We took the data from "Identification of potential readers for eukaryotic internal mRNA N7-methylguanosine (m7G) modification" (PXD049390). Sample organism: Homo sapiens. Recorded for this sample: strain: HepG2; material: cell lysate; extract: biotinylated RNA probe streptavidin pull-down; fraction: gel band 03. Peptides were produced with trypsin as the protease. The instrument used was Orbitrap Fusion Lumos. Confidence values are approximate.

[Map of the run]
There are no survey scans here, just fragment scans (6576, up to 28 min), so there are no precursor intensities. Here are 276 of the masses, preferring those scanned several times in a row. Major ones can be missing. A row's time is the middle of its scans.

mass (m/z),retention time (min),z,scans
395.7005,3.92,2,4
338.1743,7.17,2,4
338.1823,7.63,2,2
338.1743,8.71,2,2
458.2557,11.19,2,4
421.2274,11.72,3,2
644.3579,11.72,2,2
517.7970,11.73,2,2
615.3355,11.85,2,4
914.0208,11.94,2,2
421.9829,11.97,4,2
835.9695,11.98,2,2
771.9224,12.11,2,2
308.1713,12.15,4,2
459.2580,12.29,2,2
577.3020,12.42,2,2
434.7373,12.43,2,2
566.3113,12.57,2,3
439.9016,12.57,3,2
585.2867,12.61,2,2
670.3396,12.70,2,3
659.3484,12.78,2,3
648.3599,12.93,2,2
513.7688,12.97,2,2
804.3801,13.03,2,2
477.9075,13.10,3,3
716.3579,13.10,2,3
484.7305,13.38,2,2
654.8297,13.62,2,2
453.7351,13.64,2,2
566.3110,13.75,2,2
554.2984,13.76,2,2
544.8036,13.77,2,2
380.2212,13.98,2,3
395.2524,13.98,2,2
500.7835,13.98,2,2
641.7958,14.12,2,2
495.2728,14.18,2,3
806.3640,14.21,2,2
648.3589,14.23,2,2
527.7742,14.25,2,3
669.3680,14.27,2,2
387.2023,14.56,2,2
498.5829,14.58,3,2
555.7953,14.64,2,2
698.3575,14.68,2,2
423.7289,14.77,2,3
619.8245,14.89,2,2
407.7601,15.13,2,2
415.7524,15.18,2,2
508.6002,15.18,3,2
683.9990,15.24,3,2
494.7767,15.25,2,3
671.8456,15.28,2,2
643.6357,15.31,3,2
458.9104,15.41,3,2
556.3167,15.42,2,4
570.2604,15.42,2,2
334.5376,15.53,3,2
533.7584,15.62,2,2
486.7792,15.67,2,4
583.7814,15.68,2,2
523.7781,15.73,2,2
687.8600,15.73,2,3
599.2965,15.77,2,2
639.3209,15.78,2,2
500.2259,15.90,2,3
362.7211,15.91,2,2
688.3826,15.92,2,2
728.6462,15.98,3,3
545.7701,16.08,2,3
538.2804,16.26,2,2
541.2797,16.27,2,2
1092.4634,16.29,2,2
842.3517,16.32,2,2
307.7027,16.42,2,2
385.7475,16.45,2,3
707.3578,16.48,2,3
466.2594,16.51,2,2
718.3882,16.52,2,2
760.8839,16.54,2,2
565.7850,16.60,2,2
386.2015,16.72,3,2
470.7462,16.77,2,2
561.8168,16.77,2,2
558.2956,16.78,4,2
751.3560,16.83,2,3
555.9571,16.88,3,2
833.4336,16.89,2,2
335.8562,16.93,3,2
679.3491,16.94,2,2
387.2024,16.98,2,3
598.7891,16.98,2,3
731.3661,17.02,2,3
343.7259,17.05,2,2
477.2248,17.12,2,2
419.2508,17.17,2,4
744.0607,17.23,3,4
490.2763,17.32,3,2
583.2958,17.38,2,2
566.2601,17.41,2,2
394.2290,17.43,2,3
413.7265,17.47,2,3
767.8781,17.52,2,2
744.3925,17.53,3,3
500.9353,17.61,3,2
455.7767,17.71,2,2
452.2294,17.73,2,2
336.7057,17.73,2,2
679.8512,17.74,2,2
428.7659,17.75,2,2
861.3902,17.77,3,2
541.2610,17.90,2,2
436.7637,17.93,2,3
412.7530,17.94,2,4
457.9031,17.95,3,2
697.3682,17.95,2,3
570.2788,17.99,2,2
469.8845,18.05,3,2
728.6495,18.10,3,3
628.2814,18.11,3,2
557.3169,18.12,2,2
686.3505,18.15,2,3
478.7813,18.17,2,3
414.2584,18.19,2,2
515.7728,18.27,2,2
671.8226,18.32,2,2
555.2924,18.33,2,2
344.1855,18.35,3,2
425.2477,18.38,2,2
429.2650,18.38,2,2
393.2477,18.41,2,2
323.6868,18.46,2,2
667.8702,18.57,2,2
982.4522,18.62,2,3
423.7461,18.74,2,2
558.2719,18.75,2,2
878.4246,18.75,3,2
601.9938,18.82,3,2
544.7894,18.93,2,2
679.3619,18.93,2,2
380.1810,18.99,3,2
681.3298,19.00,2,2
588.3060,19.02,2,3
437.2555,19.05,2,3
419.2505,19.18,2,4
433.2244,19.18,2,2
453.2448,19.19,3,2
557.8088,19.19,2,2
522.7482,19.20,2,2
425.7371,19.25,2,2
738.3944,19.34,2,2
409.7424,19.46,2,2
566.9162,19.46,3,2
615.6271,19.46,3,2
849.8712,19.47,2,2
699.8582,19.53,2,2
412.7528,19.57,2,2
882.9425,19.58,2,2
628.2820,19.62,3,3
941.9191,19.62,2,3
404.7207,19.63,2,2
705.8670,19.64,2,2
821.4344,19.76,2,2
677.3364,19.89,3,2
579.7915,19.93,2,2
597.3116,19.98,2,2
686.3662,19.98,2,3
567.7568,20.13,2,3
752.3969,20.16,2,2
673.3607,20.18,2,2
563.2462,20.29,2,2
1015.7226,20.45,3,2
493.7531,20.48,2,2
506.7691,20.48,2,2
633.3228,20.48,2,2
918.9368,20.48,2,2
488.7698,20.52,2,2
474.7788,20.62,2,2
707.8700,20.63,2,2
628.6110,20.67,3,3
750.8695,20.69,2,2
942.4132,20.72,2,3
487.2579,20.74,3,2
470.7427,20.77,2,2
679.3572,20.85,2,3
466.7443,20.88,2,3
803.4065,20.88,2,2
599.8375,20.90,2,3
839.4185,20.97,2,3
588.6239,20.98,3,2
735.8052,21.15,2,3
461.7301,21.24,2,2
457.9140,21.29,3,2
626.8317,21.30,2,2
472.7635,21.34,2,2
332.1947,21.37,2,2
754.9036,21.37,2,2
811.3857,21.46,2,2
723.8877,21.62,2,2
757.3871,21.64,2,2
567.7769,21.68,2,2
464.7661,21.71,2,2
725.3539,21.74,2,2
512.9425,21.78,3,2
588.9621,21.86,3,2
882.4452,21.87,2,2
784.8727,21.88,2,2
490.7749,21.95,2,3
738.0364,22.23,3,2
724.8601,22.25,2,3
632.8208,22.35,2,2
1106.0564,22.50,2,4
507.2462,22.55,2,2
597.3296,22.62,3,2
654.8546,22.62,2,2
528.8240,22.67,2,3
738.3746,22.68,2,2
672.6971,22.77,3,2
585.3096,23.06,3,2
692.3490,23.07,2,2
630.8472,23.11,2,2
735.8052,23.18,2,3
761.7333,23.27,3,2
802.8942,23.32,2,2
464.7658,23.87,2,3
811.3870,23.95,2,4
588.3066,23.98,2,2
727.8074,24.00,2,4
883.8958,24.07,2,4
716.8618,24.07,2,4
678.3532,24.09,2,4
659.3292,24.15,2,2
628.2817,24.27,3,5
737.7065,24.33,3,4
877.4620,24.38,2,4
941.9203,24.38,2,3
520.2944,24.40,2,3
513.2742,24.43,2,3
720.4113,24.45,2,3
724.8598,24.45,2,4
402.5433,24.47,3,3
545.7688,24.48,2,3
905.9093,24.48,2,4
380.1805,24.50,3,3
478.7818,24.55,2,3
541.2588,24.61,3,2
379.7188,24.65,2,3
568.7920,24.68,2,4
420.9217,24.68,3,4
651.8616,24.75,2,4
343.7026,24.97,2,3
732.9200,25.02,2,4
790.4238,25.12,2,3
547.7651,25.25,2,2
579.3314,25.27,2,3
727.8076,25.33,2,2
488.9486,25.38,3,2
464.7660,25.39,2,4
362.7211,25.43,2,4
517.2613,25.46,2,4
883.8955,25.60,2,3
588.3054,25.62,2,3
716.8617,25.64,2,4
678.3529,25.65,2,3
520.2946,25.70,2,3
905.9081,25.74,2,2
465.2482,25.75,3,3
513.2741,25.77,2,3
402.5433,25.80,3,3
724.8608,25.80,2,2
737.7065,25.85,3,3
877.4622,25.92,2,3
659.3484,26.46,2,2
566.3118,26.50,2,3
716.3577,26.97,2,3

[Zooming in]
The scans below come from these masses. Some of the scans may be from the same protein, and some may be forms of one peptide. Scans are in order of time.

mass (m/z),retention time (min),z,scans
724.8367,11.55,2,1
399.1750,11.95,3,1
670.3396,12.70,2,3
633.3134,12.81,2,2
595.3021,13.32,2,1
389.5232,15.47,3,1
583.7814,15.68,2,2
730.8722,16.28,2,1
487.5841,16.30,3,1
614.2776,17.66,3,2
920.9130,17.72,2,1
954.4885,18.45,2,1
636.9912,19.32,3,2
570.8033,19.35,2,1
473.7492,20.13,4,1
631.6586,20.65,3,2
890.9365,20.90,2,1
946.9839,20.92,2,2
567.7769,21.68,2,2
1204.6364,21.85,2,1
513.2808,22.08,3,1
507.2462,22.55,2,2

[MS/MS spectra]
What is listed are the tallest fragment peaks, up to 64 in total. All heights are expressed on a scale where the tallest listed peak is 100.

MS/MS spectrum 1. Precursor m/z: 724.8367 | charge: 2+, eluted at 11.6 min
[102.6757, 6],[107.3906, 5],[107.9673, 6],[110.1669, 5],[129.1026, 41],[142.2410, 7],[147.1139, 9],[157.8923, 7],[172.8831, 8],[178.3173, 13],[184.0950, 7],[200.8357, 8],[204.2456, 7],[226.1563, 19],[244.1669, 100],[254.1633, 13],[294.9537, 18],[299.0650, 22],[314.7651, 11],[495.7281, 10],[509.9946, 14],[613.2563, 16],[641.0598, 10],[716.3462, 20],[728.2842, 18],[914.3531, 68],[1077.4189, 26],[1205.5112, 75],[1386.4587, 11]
Assignments: y1 147.1139, y2 244.1669, b2 254.1633, b5 613.2563, b6 728.2842, b8 914.3531, b9 1077.4189, b10 1205.5112, y1-H2O 129.1026, y2-H2O 226.1563
Putative peptide: PRDEDDADYKPK
Estimated confidence: 99%
Close rivals: nothing close
Source protein: DNA topoisomerase 1 (TOP1, P11387)

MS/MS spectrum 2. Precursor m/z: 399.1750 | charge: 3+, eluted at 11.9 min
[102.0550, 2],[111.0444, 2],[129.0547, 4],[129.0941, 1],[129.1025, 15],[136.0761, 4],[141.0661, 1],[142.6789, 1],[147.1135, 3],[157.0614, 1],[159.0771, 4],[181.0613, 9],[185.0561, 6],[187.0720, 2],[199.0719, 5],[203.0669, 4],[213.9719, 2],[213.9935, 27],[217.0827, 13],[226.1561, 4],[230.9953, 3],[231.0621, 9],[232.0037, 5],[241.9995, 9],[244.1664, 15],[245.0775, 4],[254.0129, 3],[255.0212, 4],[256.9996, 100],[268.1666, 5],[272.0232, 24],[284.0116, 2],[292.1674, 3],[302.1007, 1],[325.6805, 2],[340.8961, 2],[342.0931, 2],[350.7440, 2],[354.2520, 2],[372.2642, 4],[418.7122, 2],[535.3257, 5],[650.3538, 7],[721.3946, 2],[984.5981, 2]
Assignments: y1 147.1135, y2 244.1664, y3 372.2642, y4 535.3257, y4(2+) 268.1666, y5 650.3538, y5(2+) 325.6805, y6 721.3946, y7(2+) 418.7122, b2 245.0775, y1-H2O 129.1025, y2-H2O 226.1561, y3-H2O 354.2520, b3-H2O 342.0931, a2 217.0827, internal DDA 302.1007, imm(E) 102.0550, imm(Y) 136.0761
Putative peptide: DEDDADYKPK
Estimated confidence: 99%
Close rivals: nothing close
Source protein: DNA topoisomerase 1 (TOP1, P11387)

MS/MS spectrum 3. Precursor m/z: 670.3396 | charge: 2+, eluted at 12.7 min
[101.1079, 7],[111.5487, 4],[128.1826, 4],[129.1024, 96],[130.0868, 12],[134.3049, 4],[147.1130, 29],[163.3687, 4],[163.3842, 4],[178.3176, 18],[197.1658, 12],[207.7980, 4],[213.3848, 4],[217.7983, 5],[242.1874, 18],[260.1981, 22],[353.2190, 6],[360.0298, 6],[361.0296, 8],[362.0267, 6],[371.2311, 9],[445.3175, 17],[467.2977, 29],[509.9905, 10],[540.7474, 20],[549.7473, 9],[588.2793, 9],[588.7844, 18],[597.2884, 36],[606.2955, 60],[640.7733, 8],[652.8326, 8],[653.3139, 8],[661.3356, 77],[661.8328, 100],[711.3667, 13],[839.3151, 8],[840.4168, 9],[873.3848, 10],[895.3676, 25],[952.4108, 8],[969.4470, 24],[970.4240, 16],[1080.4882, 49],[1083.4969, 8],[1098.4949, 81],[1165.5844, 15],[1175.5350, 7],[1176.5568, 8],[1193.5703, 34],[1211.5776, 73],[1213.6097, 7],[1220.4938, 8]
Assignments: y1 147.1130, y2 260.1981, y4 445.3175, y6 711.3667, y7 840.4168, y8 969.4470, y9 1098.4949, y9(2+) 549.7473, y10 1211.5776, y10(2+) 606.2955, b2 242.1874, b3 371.2311, b7 895.3676, b9 1080.4882, b9(2+) 540.7474, b10 1193.5703, b10(2+) 597.2884, y1-H2O 129.1024, y1-NH3 130.0868, b3-H2O 353.2190, b10-NH3 1176.5568, b10-H2O(2+) 588.2793, a1 101.1079, prec-H2O(2+) 661.3356, prec-NH3(2+) 661.8328
Putative peptide: KLEEEEDGKLK plus a sodium ion in place of a proton (+21.982 Da), site not determined
Estimated confidence: 90%
Close rivals: nothing close
Source protein: DNA topoisomerase 1 (TOP1, P11387)

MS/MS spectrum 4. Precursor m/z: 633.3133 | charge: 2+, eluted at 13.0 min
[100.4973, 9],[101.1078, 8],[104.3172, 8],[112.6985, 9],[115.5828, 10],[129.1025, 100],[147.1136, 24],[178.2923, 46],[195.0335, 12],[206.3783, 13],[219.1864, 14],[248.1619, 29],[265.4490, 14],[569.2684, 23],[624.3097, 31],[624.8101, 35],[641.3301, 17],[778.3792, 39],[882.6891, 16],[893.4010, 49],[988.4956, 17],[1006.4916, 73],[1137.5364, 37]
Assignments: y1 147.1136, y2 248.1619, y6 778.3792, y7 893.4010, y8 1006.4916, y9 1137.5364, y9(2+) 569.2684, y1-H2O 129.1025, a1 101.1078, prec-H2O(2+) 624.3097, prec-NH3(2+) 624.8101
Putative peptide: KMLDHEYTTK
Estimated confidence: 99%
Close rivals: nothing close
Source protein: DNA topoisomerase 1 (TOP1, P11387)

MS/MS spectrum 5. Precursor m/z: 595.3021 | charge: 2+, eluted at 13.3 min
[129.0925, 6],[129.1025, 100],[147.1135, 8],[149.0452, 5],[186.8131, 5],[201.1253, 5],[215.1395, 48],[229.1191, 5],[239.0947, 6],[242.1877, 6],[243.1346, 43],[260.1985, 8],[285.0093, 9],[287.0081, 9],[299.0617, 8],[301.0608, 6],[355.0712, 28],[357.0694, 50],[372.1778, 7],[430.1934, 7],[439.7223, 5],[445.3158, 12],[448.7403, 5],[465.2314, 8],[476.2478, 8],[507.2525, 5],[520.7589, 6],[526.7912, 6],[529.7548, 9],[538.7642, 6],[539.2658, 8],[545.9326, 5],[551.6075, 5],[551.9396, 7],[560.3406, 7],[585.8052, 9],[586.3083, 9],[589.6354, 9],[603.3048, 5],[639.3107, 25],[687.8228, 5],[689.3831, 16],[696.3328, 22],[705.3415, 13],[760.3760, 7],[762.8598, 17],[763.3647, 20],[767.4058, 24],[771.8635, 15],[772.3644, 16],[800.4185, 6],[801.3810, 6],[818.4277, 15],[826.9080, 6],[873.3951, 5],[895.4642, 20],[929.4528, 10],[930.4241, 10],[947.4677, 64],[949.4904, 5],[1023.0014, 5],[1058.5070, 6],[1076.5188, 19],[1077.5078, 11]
Relative to scan 3, the neutral mass is about 150.08 Da lighter. Shared peaks include scan 3's y1, y2 and y4.
Assignments: y1 147.1135, y2 260.1985, y4 445.3158, y5 560.3406, y6 689.3831, y7 818.4277, y8 947.4677, y9 1076.5188, y9(2+) 538.7642, b2 243.1346, b3 372.1778, y1-H2O 129.1025, y2-H2O 242.1877, y7-H2O 800.4185, y8-H2O 929.4528, y8-H2O(2+) 465.2314, y9-H2O 1058.5070, y9-H2O(2+) 529.7548, a2 215.1395, internal EDGK 430.1934, y9(2+) M+1 539.2658
Putative peptide: LEEEEDGKLK
Estimated confidence: 99%
Close rivals: nothing close
Source protein: DNA topoisomerase 1 (TOP1, P11387)

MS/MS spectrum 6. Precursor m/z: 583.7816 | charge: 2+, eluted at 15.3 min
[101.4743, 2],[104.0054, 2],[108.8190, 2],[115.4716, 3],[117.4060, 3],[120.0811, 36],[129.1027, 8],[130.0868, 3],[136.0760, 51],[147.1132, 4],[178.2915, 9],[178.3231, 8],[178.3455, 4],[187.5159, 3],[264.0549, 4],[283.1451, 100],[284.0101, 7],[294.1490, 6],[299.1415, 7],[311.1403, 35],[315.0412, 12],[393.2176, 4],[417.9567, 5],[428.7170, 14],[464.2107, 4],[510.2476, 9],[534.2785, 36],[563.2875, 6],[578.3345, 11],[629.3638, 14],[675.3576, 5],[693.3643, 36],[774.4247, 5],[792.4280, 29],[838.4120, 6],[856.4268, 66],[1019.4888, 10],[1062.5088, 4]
Assignments: y1 147.1132, y2 294.1490, y3 393.2176, y5 578.3345, y6 693.3643, y7 856.4268, y7(2+) 428.7170, y8 1019.4888, y8(2+) 510.2476, b2 311.1403, y1-H2O 129.1027, y1-NH3 130.0868, y6-CH4SO 629.3638, y6-H2O 675.3576, y7-CH4SO 792.4280, y7-H2O 838.4120, a2 283.1451, imm(F) 120.0811, imm(Y) 136.0760
Putative peptide: FYYDGKVM[+15.9949]K
Estimated confidence: 99%
Close rivals: nothing close
Source protein: DNA topoisomerase 1 (TOP1, P11387)

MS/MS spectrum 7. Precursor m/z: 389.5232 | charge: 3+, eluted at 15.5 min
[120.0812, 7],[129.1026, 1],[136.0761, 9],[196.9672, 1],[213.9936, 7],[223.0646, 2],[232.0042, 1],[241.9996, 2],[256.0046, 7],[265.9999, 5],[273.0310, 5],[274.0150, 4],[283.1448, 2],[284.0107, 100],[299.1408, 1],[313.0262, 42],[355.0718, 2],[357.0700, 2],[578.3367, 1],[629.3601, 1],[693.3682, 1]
Assignments: y5 578.3367, y6 693.3682, y1-H2O 129.1026, y6-CH4SO 629.3601, a2 283.1448, imm(F) 120.0812, imm(Y) 136.0761
Putative peptide: FYYDGKVM[+15.9949]K
Estimated confidence: 90%
Close rivals: nothing close
Source protein: DNA topoisomerase 1 (TOP1, P11387)

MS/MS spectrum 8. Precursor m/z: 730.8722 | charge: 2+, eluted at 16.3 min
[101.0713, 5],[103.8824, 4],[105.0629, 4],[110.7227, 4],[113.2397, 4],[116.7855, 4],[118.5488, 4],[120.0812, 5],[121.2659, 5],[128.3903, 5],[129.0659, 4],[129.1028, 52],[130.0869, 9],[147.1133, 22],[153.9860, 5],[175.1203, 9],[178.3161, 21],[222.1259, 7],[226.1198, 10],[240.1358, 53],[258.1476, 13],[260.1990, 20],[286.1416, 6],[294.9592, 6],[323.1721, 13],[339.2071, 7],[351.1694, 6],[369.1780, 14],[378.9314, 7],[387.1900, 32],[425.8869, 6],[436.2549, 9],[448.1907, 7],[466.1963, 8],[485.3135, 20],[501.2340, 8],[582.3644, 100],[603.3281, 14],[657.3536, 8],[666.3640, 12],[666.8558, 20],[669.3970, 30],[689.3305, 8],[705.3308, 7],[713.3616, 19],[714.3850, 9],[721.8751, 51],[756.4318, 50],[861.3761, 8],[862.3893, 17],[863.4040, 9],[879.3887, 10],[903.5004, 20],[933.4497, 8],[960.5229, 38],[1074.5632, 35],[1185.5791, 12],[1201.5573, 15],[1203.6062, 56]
Assignments: y1 147.1133, y2 260.1990, y4 485.3135, y5 582.3644, y6 669.3970, y7 756.4318, y8 903.5004, y9 960.5229, y10 1074.5632, y11 1203.6062, b2 258.1476, b3 387.1900, b4 501.2340, b6 705.3308, b8 879.3887, b11 1201.5573, y1-H2O 129.1028, y1-NH3 130.0869, y12-H2O(2+) 657.3536, b2-H2O 240.1358, b3-H2O 369.1780, b8-H2O 861.3761, prec-H2O(2+) 721.8751, internal PQ 226.1198, internal PPQ 323.1721, internal PQI 339.2071, imm(Q) 101.0713, imm(F) 120.0812
Putative peptide: EKENGFSSPPQIK
Estimated confidence: 99%
Close rivals: nothing close
Source protein: DNA topoisomerase 1 (TOP1, P11387)

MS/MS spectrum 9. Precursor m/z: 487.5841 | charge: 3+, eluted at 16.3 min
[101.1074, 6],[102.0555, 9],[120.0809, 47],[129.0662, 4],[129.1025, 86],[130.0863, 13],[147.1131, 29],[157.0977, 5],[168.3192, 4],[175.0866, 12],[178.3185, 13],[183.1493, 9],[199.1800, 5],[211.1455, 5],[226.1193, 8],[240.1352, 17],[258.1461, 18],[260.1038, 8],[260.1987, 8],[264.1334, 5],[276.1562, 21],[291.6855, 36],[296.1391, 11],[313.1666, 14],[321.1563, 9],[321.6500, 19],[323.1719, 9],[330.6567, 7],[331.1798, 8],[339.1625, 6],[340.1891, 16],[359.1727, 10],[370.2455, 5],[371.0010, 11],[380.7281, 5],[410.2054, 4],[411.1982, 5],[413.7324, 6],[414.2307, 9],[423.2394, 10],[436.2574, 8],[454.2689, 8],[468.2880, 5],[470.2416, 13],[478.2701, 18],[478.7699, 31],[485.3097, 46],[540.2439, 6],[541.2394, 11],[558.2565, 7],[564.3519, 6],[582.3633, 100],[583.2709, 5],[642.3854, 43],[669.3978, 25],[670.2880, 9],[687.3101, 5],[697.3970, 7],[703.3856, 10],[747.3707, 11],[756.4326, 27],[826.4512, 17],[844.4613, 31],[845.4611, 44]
Same neutral mass as scan 8, in a different charge state and at about the same time. Recurring here: scan 8's b2, y1, y2, y4, y5, y6 and y7.
Assignments: y1 147.1131, y2 260.1987, y4 485.3097, y5 582.3633, y5(2+) 291.6855, y6 669.3978, y7 756.4326, b2 258.1461, b5 558.2565, y1-H2O 129.1025, y1-NH3 130.0863, y3-H2O 370.2455, y4-NH3 468.2880, b2-H2O 240.1352, b5-H2O 540.2439, b6-H2O 687.3101, a1 102.0555, internal PPQ 323.1719, internal SPPQ 410.2054, internal PPQI 436.2574, imm(K) 101.1074, imm(F) 120.0809
Putative peptide: EKENGFSSPPQIK
Estimated confidence: 99%
Close rivals: nothing close
Source protein: DNA topoisomerase 1 (TOP1, P11387)

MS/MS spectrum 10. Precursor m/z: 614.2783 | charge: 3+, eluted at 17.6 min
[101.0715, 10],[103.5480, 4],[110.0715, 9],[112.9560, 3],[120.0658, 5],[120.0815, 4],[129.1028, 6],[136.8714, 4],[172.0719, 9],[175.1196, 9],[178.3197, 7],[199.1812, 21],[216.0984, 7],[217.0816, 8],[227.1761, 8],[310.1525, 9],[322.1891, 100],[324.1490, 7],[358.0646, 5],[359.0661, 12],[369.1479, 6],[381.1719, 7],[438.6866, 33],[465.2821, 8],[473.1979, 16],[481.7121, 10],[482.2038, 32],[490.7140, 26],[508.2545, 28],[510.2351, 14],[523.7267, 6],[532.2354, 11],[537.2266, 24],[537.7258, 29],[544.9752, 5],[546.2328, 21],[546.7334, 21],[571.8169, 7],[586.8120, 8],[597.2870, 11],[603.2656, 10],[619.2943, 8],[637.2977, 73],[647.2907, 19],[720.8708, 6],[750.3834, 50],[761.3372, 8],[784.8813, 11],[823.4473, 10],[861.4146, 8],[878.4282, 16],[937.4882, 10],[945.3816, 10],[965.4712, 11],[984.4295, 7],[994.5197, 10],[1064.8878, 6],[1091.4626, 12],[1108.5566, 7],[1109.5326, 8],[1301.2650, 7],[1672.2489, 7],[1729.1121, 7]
Assignments: y1 175.1196, y2 322.1891, y4 508.2545, y5 637.2977, y6 750.3834, y8 965.4712, b5 510.2351, b6 647.2907, b6(2+) 324.1490, b7 761.3372, b7(2+) 381.1719, b8(2+) 438.6866, b9(2+) 482.2038, b10 1091.4626, b10(2+) 546.2328, y5-H2O 619.2943, y7-NH3 861.4146, y9-NH3(2+) 532.2354, b9-H2O 945.3816, b9-H2O(2+) 473.1979, b10-H2O(2+) 537.2266, b10-NH3(2+) 537.7258, internal SQ 216.0984, imm(Q) 101.0715, imm(H) 110.0715, imm(F) 120.0815, b10(2+) M+1 546.7334
Putative peptide: SGDHLHNDSQIEADFR
Estimated confidence: 99%
Close rivals: nothing close
Source protein: DNA topoisomerase 1 (TOP1, P11387)

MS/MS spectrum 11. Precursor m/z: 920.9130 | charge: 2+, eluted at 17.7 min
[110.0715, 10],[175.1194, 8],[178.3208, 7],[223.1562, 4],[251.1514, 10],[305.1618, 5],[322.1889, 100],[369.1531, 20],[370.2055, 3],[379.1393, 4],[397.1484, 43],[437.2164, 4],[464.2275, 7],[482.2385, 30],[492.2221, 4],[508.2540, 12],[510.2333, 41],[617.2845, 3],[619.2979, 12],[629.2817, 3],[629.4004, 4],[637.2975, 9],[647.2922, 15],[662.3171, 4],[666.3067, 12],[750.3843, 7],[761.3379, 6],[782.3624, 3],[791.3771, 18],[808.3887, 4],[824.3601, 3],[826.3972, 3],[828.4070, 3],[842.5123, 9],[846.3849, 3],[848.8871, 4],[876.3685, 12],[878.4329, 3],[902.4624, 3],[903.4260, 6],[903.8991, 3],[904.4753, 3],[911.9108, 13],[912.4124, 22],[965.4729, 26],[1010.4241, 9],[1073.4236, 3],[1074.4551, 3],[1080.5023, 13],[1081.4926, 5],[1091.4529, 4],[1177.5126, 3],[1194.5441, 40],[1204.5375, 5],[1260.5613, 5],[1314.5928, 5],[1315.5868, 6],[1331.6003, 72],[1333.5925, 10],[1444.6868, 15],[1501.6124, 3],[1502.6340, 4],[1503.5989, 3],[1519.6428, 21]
The same neutral mass as scan 10, in a different charge state and at about the same time. The peaks in common include scan 10's b7, b10, y1, y2, y4, y5, y6 and y8.
Assignments: y1 175.1194, y2 322.1889, y3 437.2164, y4 508.2540, y5 637.2975, y6 750.3843, y7 878.4329, y8 965.4729, y9 1080.5023, y10 1194.5441, y11 1331.6003, y11(2+) 666.3067, y12 1444.6868, y13(2+) 791.3771, y14(2+) 848.8871, b4 397.1484, b5 510.2333, b6 647.2922, b7 761.3379, b8 876.3685, b10 1091.4529, b11 1204.5375, b12 1333.5925, b14 1519.6428, y2-NH3 305.1618, y10-NH3 1177.5126, b4-H2O 379.1393, b5-H2O 492.2221, b6-H2O 629.2817, b12-H2O 1315.5868, b14-NH3 1502.6340, a4 369.1531, a5 482.2385, a6 619.2979, prec-H2O(2+) 911.9108, prec-NH3(2+) 912.4124, internal HL-CO 223.1562, internal HL 251.1514, imm(H) 110.0715
Putative peptide: SGDHLHNDSQIEADFR
Estimated confidence: 99%
Close rivals: nothing close
Source protein: DNA topoisomerase 1 (TOP1, P11387)

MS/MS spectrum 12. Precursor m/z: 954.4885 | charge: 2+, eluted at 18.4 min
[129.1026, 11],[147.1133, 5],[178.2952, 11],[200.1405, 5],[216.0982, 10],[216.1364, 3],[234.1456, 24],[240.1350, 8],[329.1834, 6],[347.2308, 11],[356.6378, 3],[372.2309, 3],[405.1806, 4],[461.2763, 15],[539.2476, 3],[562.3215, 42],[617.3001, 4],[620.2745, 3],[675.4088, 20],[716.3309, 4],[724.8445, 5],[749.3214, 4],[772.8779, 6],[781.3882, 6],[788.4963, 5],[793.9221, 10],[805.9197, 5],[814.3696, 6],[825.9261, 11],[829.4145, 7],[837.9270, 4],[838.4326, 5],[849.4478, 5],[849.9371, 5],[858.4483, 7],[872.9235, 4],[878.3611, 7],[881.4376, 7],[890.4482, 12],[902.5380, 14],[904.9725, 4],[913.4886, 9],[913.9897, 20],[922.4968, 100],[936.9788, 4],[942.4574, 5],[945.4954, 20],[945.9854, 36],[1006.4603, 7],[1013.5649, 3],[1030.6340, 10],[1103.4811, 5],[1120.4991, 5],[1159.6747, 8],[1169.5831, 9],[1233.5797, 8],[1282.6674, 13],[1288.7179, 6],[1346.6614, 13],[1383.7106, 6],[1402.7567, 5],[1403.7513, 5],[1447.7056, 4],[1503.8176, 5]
Assignments: y1 147.1133, y2 234.1456, y3 347.2308, y4 461.2763, y5 562.3215, y6 675.4088, y7 788.4963, y8 902.5380, y9 1030.6340, y10 1159.6747, y11 1288.7179, y12 1402.7567, y13 1503.8176, y14(2+) 825.9261, y15(2+) 890.4482, b3 405.1806, b5 620.2745, b6 749.3214, b7 878.3611, b8 1006.4603, b9 1120.4991, b10 1233.5797, b10(2+) 617.3001, b11 1346.6614, b12 1447.7056, b13(2+) 781.3882, b14(2+) 837.9270, b15(2+) 881.4376, y1-H2O 129.1026, y2-H2O 216.1364, y14-CH4SO(2+) 793.9221, y15-CH4SO(2+) 858.4483, b2-H2O 240.1350, b8-CH4SO 942.4574, b9-NH3 1103.4811, b10-CH4SO 1169.5831, b11-CH4SO 1282.6674, b12-CH4SO 1383.7106, b13-NH3(2+) 772.8779, b14-NH3(2+) 829.4145, b15-NH3(2+) 872.9235, prec-CH4SO(2+) 922.4968, prec-H2O(2+) 945.4954, prec-NH3(2+) 945.9854, internal TN 216.0982, internal ITN 329.1834, b14(2+) M+1 838.4326, y12 M+1 1403.7513
Putative peptide: KEM[+15.9949]TNEEKNIITNLSK
Estimated confidence: 99%
Close rivals: nothing close
Source protein: DNA topoisomerase 1 (TOP1, P11387)

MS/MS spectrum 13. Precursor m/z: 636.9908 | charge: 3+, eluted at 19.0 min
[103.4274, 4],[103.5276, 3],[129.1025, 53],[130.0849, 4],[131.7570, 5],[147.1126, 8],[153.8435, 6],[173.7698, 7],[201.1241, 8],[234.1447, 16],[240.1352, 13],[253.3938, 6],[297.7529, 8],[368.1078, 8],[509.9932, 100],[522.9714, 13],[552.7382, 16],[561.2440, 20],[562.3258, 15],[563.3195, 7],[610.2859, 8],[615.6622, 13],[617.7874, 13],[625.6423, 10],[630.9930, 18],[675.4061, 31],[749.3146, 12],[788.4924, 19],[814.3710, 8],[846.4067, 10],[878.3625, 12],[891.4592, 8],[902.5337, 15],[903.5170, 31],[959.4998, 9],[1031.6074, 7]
Relative to scan 12, this peptide measures about 0.99 Da heavier. Recurring here: scan 12's b6, b7, y1, y2, y5, y6 and y7. Shifted by that mass, divided by the ion's charge: scan 12's b10(2+) to 617.7874, y8 to 903.5170, y9 to 1031.6074.
Assignments: y1 147.1126, y2 234.1447, y5 562.3258, y6 675.4061, y7 788.4924, y8 903.5170, y9 1031.6074, b6 749.3146, b7 878.3625, b9(2+) 561.2440, b10(2+) 617.7874, y1-H2O 129.1025, y1-NH3 130.0849, b2-H2O 240.1352, b9-NH3(2+) 552.7382, prec-CH4SO(3+) 615.6622, prec-H2O(3+) 630.9930, internal LS 201.1241
Putative peptide: KEM[+15.9949]TNEEKN[+0.9840]IITNLSK
Estimated confidence: 95%
Close rivals: nothing close
Source protein: DNA topoisomerase 1 (TOP1, P11387)

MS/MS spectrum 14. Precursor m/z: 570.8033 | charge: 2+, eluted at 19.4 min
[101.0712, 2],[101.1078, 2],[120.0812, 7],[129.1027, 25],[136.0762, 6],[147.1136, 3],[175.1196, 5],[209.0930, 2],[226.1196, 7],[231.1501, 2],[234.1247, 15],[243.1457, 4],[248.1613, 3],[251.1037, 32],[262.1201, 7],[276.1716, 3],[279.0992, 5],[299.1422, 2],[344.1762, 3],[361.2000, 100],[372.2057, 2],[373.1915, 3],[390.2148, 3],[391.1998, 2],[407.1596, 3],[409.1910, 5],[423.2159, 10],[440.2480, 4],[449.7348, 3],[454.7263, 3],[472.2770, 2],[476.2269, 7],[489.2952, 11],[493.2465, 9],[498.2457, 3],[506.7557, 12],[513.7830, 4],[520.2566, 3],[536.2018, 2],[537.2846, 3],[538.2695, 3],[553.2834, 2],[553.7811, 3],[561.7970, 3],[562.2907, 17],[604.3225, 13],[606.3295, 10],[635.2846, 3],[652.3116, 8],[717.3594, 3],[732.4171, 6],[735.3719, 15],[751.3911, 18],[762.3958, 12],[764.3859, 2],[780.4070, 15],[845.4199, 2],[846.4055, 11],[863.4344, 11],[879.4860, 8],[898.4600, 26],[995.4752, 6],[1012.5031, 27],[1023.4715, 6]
Assignments: y1 175.1196, y2 361.2000, y3 476.2269, y4 604.3225, y5 751.3911, y6 898.4600, y6(2+) 449.7348, y7 1012.5031, y7(2+) 506.7557, b2 243.1457, b3 390.2148, b4 537.2846, b6 780.4070, y2-NH3 344.1762, y7-NH3 995.4752, y7-NH3(2+) 498.2457, b2-NH3 226.1196, b3-H2O 372.2057, b3-NH3 373.1915, b4-NH3 520.2566, b6-H2O 762.3958, a1 101.1078, prec-H2O(2+) 561.7970, prec-NH3(2+) 562.2907, internal NF-CO 234.1247, internal NF 262.1201, internal FK 276.1716, internal FKD 391.1998, internal NFF 409.1910, internal FFKD 538.2695, imm(F) 120.0812
Putative peptide: KNFFKDWR
Estimated confidence: 99%
Close rivals: nothing close
Source protein: DNA topoisomerase 1 (TOP1, P11387)
Likely interfering peptide: DYQELMNTK, charge 2, m/z 571.26; its peaks: y1 147.1136, y2 248.1613, b2 279.0992, b3 407.1596, y4 493.2465, b4 536.2018, y5 606.3295, y6 735.3719, y7 863.4344

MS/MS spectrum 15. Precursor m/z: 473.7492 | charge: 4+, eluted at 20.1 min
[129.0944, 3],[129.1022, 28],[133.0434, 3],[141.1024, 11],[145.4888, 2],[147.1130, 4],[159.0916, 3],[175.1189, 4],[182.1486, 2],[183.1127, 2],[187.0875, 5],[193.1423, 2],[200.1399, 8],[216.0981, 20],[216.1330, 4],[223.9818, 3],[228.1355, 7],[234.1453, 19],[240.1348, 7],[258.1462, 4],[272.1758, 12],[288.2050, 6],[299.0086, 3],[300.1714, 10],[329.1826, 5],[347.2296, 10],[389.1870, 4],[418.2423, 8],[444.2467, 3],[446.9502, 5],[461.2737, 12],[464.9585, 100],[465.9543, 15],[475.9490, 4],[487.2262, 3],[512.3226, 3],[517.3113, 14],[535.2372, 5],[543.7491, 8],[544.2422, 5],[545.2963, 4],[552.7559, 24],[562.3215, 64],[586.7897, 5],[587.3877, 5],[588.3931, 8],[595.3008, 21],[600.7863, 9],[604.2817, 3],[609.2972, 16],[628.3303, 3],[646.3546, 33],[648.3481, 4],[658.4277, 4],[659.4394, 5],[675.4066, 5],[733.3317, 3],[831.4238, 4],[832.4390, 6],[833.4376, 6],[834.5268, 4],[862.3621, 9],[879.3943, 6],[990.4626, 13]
Compared with scan 12, the neutral mass is about 15.99 Da lighter. The peaks in common include scan 12's y1, y2, y3, y4, y5 and y6. Shifted by that mass, divided by the ion's charge: that scan's b3 to 389.1870, b5 to 604.2817, b7 to 862.3621, b8 to 990.4626, b10(2+) to 609.2972.
Assignments: y1 147.1130, y2 234.1453, y3 347.2296, y4 461.2737, y5 562.3215, y6 675.4066, b2 258.1462, b3 389.1870, b5 604.2817, b7 862.3621, b8 990.4626, b9(2+) 552.7559, b10(2+) 609.2972, y1-H2O 129.1022, y2-H2O 216.1330, y4-NH3 444.2467, y5-NH3 545.2963, b2-H2O 240.1348, b8-NH3(2+) 487.2262, b9-H2O(2+) 543.7491, b9-NH3(2+) 544.2422, b10-NH3(2+) 600.7863, internal ITN 329.1826
Putative peptide: KEMTNEEKNIITNLSK
Estimated confidence: 99%
Close rivals: nothing close
Source protein: DNA topoisomerase 1 (TOP1, P11387)
Likely interfering peptide: LWEVATAR, charge 2, m/z 473.26; its peaks: y1 175.1189, b2 300.1714, y4 418.2423, y5 517.3113, y6 646.3546, y7 832.4390

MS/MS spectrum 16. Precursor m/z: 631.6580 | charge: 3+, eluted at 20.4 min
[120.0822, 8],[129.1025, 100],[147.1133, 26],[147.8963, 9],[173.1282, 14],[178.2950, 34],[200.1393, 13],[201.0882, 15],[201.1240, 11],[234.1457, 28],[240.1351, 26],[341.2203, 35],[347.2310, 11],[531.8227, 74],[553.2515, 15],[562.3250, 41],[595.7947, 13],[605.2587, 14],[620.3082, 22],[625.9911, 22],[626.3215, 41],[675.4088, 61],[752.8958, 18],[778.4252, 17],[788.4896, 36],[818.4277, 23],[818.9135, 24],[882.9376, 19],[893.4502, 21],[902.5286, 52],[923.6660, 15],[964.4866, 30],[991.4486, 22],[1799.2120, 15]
Relative to scan 15, the neutral mass is about 0.98 Da heavier. The peaks in common include that scan's y1, y2, y3, y5 and y6. Shifted by that mass, divided by the ion's charge: that scan's b5 to 605.2587, b8 to 991.4486, b9(2+) to 553.2515.
Assignments: y1 147.1133, y2 234.1457, y3 347.2310, y5 562.3250, y6 675.4088, y7 788.4896, y8 902.5286, y13(2+) 752.8958, y14(2+) 818.4277, y15(2+) 882.9376, b5 605.2587, b8 991.4486, b9(2+) 553.2515, y1-H2O 129.1025, b2-H2O 240.1351, prec-NH3(3+) 625.9911, internal LS-CO 173.1282, internal LS 201.1240, internal NII 341.2203, prec-NH3(3+) M+1 626.3215
Putative peptide: KEMTN[+0.9840]EEKNIITNLSK
Estimated confidence: 98%
Close rivals: nothing close
Source protein: DNA topoisomerase 1 (TOP1, P11387)

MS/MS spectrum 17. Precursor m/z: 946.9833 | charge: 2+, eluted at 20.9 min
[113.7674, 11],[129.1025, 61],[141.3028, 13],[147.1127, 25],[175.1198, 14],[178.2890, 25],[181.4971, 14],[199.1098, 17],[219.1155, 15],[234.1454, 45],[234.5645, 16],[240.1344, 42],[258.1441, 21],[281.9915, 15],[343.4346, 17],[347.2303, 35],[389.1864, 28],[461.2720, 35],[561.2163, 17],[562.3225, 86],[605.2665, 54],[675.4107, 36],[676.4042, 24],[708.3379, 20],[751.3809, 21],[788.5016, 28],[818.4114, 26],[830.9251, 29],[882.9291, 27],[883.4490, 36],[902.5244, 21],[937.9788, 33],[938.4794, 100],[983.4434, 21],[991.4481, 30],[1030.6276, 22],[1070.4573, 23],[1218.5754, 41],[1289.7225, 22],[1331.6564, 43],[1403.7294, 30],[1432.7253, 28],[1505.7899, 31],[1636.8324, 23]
Same neutral mass as scan 16, at another charge. Shared peaks include that scan's y2, y3, y5, y6, y7, y8, y14(2+) and y15(2+).
Assignments: y1 147.1127, y2 234.1454, y3 347.2303, y4 461.2720, y5 562.3225, y6 675.4107, y7 788.5016, y8 902.5244, y9 1030.6276, y12 1403.7294, y14(2+) 818.4114, y15(2+) 882.9291, b2 258.1441, b3 389.1864, b5 605.2665, b8 991.4481, b10 1218.5754, b11 1331.6564, b12 1432.7253, y1-H2O 129.1025, b2-H2O 240.1344, b12-NH3(2+) 708.3379, prec-H2O(2+) 937.9788, prec-NH3(2+) 938.4794
Putative peptide: KEMTN[+0.9840]EEKNIITNLSK
Estimated confidence: 98%
Close rivals: nothing close
Source protein: DNA topoisomerase 1 (TOP1, P11387)

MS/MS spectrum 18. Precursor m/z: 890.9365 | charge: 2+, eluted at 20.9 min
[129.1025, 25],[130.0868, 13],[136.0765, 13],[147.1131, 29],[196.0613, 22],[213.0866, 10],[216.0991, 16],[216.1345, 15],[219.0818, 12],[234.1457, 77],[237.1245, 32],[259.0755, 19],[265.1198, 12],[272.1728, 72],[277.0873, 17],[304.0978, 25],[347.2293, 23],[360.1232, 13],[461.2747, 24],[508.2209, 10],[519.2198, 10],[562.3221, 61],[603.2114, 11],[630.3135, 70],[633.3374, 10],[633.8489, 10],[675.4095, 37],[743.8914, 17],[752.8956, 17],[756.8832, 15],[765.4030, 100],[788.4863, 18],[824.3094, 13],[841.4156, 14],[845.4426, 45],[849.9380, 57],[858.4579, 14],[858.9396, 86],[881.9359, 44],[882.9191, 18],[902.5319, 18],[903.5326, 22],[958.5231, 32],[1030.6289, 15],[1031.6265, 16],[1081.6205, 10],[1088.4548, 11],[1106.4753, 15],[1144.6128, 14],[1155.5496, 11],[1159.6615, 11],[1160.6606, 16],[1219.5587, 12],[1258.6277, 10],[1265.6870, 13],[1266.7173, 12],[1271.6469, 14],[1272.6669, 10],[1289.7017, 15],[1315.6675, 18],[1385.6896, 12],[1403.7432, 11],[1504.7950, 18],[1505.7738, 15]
Compared with scan 13, the neutral mass is about 128.09 Da lighter. Recurring here: scan 13's y1, y2, y5, y6, y7, y8 and y9.
Assignments: y1 147.1131, y2 234.1457, y3 347.2293, y4 461.2747, y5 562.3221, y6 675.4095, y7 788.4863, y8 903.5326, y9 1031.6265, y10 1160.6606, y11 1289.7017, y12 1403.7432, y13 1504.7950, y13(2+) 752.8956, b2 277.0873, b9 1106.4753, b10 1219.5587, y1-H2O 129.1025, y1-NH3 130.0868, y2-H2O 216.1345, y11-NH3 1272.6669, y13-H2O(2+) 743.8914, b2-CH4SO 213.0866, b2-H2O 259.0755, b3-H2O 360.1232, b5-H2O 603.2114, b9-H2O 1088.4548, prec-CH4SO(2+) 858.9396, prec-H2O(2+) 881.9359
Putative peptide: EM[+15.9949]TNEEKN[+0.9840]IITNLSK
Estimated confidence: 80%
Close rivals: something else (confidence 20%)
Source protein: DNA topoisomerase 1 (TOP1, P11387), if the peptide is right

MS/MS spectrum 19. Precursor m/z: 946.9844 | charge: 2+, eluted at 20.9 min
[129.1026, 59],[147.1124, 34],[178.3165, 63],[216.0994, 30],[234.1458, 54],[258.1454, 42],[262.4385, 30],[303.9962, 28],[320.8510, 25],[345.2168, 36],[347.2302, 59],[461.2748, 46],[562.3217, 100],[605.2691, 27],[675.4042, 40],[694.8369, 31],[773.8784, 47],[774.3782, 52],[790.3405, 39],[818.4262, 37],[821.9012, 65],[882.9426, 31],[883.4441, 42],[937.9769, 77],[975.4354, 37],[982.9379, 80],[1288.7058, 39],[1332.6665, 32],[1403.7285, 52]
Same neutral mass as scan 16, in a different charge state. The peaks in common include scan 16's b5, y1, y2, y3, y5, y6, y14(2+) and y15(2+).
Assignments: y1 147.1124, y2 234.1458, y3 347.2302, y4 461.2748, y5 562.3217, y6 675.4042, y11 1288.7058, y12 1403.7285, y14(2+) 818.4262, y15(2+) 882.9426, b2 258.1454, b5 605.2691, b13(2+) 773.8784, y1-H2O 129.1026, b14-NH3(2+) 821.9012, prec-H2O(2+) 937.9769, internal TN 216.0994, b13(2+) M+1 774.3782, y15(2+) M+1 883.4441
Putative peptide: KEMTN[+0.9840]EEKNIITNLSK
Estimated confidence: 95%
Close rivals: nothing close
Source protein: DNA topoisomerase 1 (TOP1, P11387)

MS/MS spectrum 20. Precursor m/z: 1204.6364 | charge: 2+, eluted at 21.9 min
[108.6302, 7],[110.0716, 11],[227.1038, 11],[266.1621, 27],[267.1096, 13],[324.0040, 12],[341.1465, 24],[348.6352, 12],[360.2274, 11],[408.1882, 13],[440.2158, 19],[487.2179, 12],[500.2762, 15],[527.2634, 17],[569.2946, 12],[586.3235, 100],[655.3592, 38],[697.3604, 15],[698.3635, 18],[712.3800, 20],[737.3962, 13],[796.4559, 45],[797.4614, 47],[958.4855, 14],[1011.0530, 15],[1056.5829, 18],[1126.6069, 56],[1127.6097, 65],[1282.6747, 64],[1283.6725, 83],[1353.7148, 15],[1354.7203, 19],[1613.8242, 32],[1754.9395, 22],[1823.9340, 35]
Assignments: y3 360.2274, y5 586.3235, y7 796.4559, y11 1282.6747, y12 1353.7148, b4 527.2634, b5 655.3592, b6 712.3800, b10 1126.6069, y5-NH3 569.2946, internal EP 227.1038, internal HK 266.1621, internal EH 267.1096, internal PEN 341.1465, internal PENV 440.2158, internal PPYE 487.2179, internal PPYEPL 697.3604, imm(H) 110.0716, y7 M+1 797.4614, b10 M+1 1127.6097, y11 M+1 1283.6725, y12 M+1 1354.7203
Putative peptide: FLEHKGPVFAPPYEPLPENVK
Estimated confidence: 90%
Close rivals: nothing close
Source protein: DNA topoisomerase 1 (TOP1, P11387)

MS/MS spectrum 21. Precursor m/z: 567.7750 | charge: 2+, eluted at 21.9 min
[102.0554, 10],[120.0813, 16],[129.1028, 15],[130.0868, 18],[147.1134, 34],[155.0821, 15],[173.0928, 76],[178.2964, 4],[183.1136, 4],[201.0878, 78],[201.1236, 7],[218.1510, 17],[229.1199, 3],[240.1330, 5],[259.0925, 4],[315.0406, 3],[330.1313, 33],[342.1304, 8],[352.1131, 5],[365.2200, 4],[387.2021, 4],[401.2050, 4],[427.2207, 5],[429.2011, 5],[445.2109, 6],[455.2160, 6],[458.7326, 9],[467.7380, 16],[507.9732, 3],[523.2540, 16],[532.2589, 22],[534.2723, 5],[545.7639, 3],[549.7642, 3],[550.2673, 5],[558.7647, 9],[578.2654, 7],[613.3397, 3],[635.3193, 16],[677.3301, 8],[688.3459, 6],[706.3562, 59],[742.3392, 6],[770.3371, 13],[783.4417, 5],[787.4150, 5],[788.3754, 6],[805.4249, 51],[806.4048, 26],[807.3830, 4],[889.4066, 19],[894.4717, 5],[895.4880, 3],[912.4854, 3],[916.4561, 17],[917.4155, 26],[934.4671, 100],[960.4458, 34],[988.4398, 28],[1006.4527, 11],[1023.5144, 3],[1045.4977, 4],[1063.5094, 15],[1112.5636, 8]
Assignments: no ion series assigned
Putative peptide: unassigned

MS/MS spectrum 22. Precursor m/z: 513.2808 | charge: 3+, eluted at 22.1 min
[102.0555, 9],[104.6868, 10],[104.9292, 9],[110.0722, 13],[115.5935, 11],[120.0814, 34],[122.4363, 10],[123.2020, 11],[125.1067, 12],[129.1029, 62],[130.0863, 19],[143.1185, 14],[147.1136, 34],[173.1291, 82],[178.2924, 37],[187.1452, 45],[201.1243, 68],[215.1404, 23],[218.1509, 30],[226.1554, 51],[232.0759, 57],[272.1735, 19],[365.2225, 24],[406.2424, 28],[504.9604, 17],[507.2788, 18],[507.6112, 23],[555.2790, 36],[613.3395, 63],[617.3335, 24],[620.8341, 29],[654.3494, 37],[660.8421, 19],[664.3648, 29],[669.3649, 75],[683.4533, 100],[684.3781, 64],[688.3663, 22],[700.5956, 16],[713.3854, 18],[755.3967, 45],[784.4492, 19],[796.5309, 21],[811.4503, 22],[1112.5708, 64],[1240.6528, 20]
Assignments: y1 147.1136, y2 218.1509, y3 365.2225, y5 613.3395, y6 684.3781, y10 1112.5708, y11 1240.6528, y11(2+) 620.8341, y12(2+) 669.3649, b2 201.1243, b7 755.3967, b12(2+) 660.8421, y1-H2O 129.1029, y1-NH3 130.0863, a2 173.1291, prec-H2O(3+) 507.2788, prec-NH3(3+) 507.6112, internal PK 226.1554, internal PKAEE 555.2790, internal PKAEEV 654.3494, imm(E) 102.0555, imm(F) 120.0814
Putative peptide: LSPKAEEVATFFAK
Estimated confidence: 99%
Close rivals: nothing close
Source protein: DNA topoisomerase 1 (TOP1, P11387)

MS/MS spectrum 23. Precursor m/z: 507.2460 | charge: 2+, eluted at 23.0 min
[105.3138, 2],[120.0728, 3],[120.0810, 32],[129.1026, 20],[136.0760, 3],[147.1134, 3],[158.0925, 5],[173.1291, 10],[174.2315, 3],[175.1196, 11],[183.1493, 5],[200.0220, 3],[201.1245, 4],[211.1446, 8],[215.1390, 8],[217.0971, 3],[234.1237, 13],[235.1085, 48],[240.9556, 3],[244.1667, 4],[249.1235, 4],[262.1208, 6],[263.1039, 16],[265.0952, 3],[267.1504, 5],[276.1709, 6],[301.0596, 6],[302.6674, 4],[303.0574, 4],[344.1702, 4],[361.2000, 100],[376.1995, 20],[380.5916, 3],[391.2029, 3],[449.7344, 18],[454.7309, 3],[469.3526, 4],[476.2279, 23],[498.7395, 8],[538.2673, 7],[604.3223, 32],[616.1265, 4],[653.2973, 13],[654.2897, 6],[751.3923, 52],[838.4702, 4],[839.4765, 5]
Against scan 14, the neutral mass is about 127.11 Da lighter. The peaks in common include scan 14's y1, y2, y3, y4, y5 and y6(2+). Shifted by that mass: that scan's b3 to 263.1039 (b2 here), b6 to 653.2973 (b5 here).
Assignments: y1 175.1196, y2 361.2000, y3 476.2279, y4 604.3223, y4(2+) 302.6674, y5 751.3923, y5(2+) 376.1995, y6(2+) 449.7344, b2 263.1039, b4 538.2673, b5 653.2973, y1-NH3 158.0925, y2-NH3 344.1702, a2 235.1085, prec-NH3(2+) 498.7395, internal FK 276.1709, imm(F) 120.0810
Putative peptide: N[+0.9840]FFKDWR
Estimated confidence: 99%
Close rivals: nothing close
Source protein: DNA topoisomerase 1 (TOP1, P11387)

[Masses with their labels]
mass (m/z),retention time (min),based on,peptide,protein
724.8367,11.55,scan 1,PRDEDDADYKPK,TOP1
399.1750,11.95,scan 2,DEDDADYKPK,TOP1
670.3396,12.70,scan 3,"KLEEEEDGKLK, carrying a sodium ion in place of a proton (+21.982 Da) at an undetermined site",TOP1
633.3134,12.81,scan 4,KMLDHEYTTK,TOP1
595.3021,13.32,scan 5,LEEEEDGKLK,TOP1
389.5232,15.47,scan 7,FYYDGKVM[+15.9949]K,TOP1
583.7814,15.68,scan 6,FYYDGKVM[+15.9949]K,TOP1
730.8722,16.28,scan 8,EKENGFSSPPQIK,TOP1
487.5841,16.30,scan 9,EKENGFSSPPQIK,TOP1
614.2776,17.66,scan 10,SGDHLHNDSQIEADFR,TOP1
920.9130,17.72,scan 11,SGDHLHNDSQIEADFR,TOP1
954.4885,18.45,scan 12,KEM[+15.9949]TNEEKNIITNLSK,TOP1
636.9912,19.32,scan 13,KEM[+15.9949]TNEEKN[+0.9840]IITNLSK,TOP1
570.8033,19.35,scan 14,KNFFKDWR,TOP1
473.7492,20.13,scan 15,KEMTNEEKNIITNLSK,TOP1
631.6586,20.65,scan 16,KEMTN[+0.9840]EEKNIITNLSK,TOP1
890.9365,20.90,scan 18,EM[+15.9949]TNEEKN[+0.9840]IITNLSK (uncertain),"TOP1, if the peptide is right"
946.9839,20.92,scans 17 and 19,KEMTN[+0.9840]EEKNIITNLSK,TOP1
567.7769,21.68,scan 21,not assigned,-
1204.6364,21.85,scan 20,FLEHKGPVFAPPYEPLPENVK,TOP1
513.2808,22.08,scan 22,LSPKAEEVATFFAK,TOP1
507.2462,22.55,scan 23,N[+0.9840]FFKDWR,TOP1

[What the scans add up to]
- Scans 1, 2, 3, 4, 5, 6, 7, 8, 9, 10, 11, 12, 13, 14, 15, 16, 17, 19, 20, 22 and 23: 13 peptides of DNA topoisomerase 1 (TOP1, P11387). These scans cover residues 2-17, 105-117, 139-150, 164-174, 219-271 and 276-299 of its 765 residues. Scan 18 may belong here too.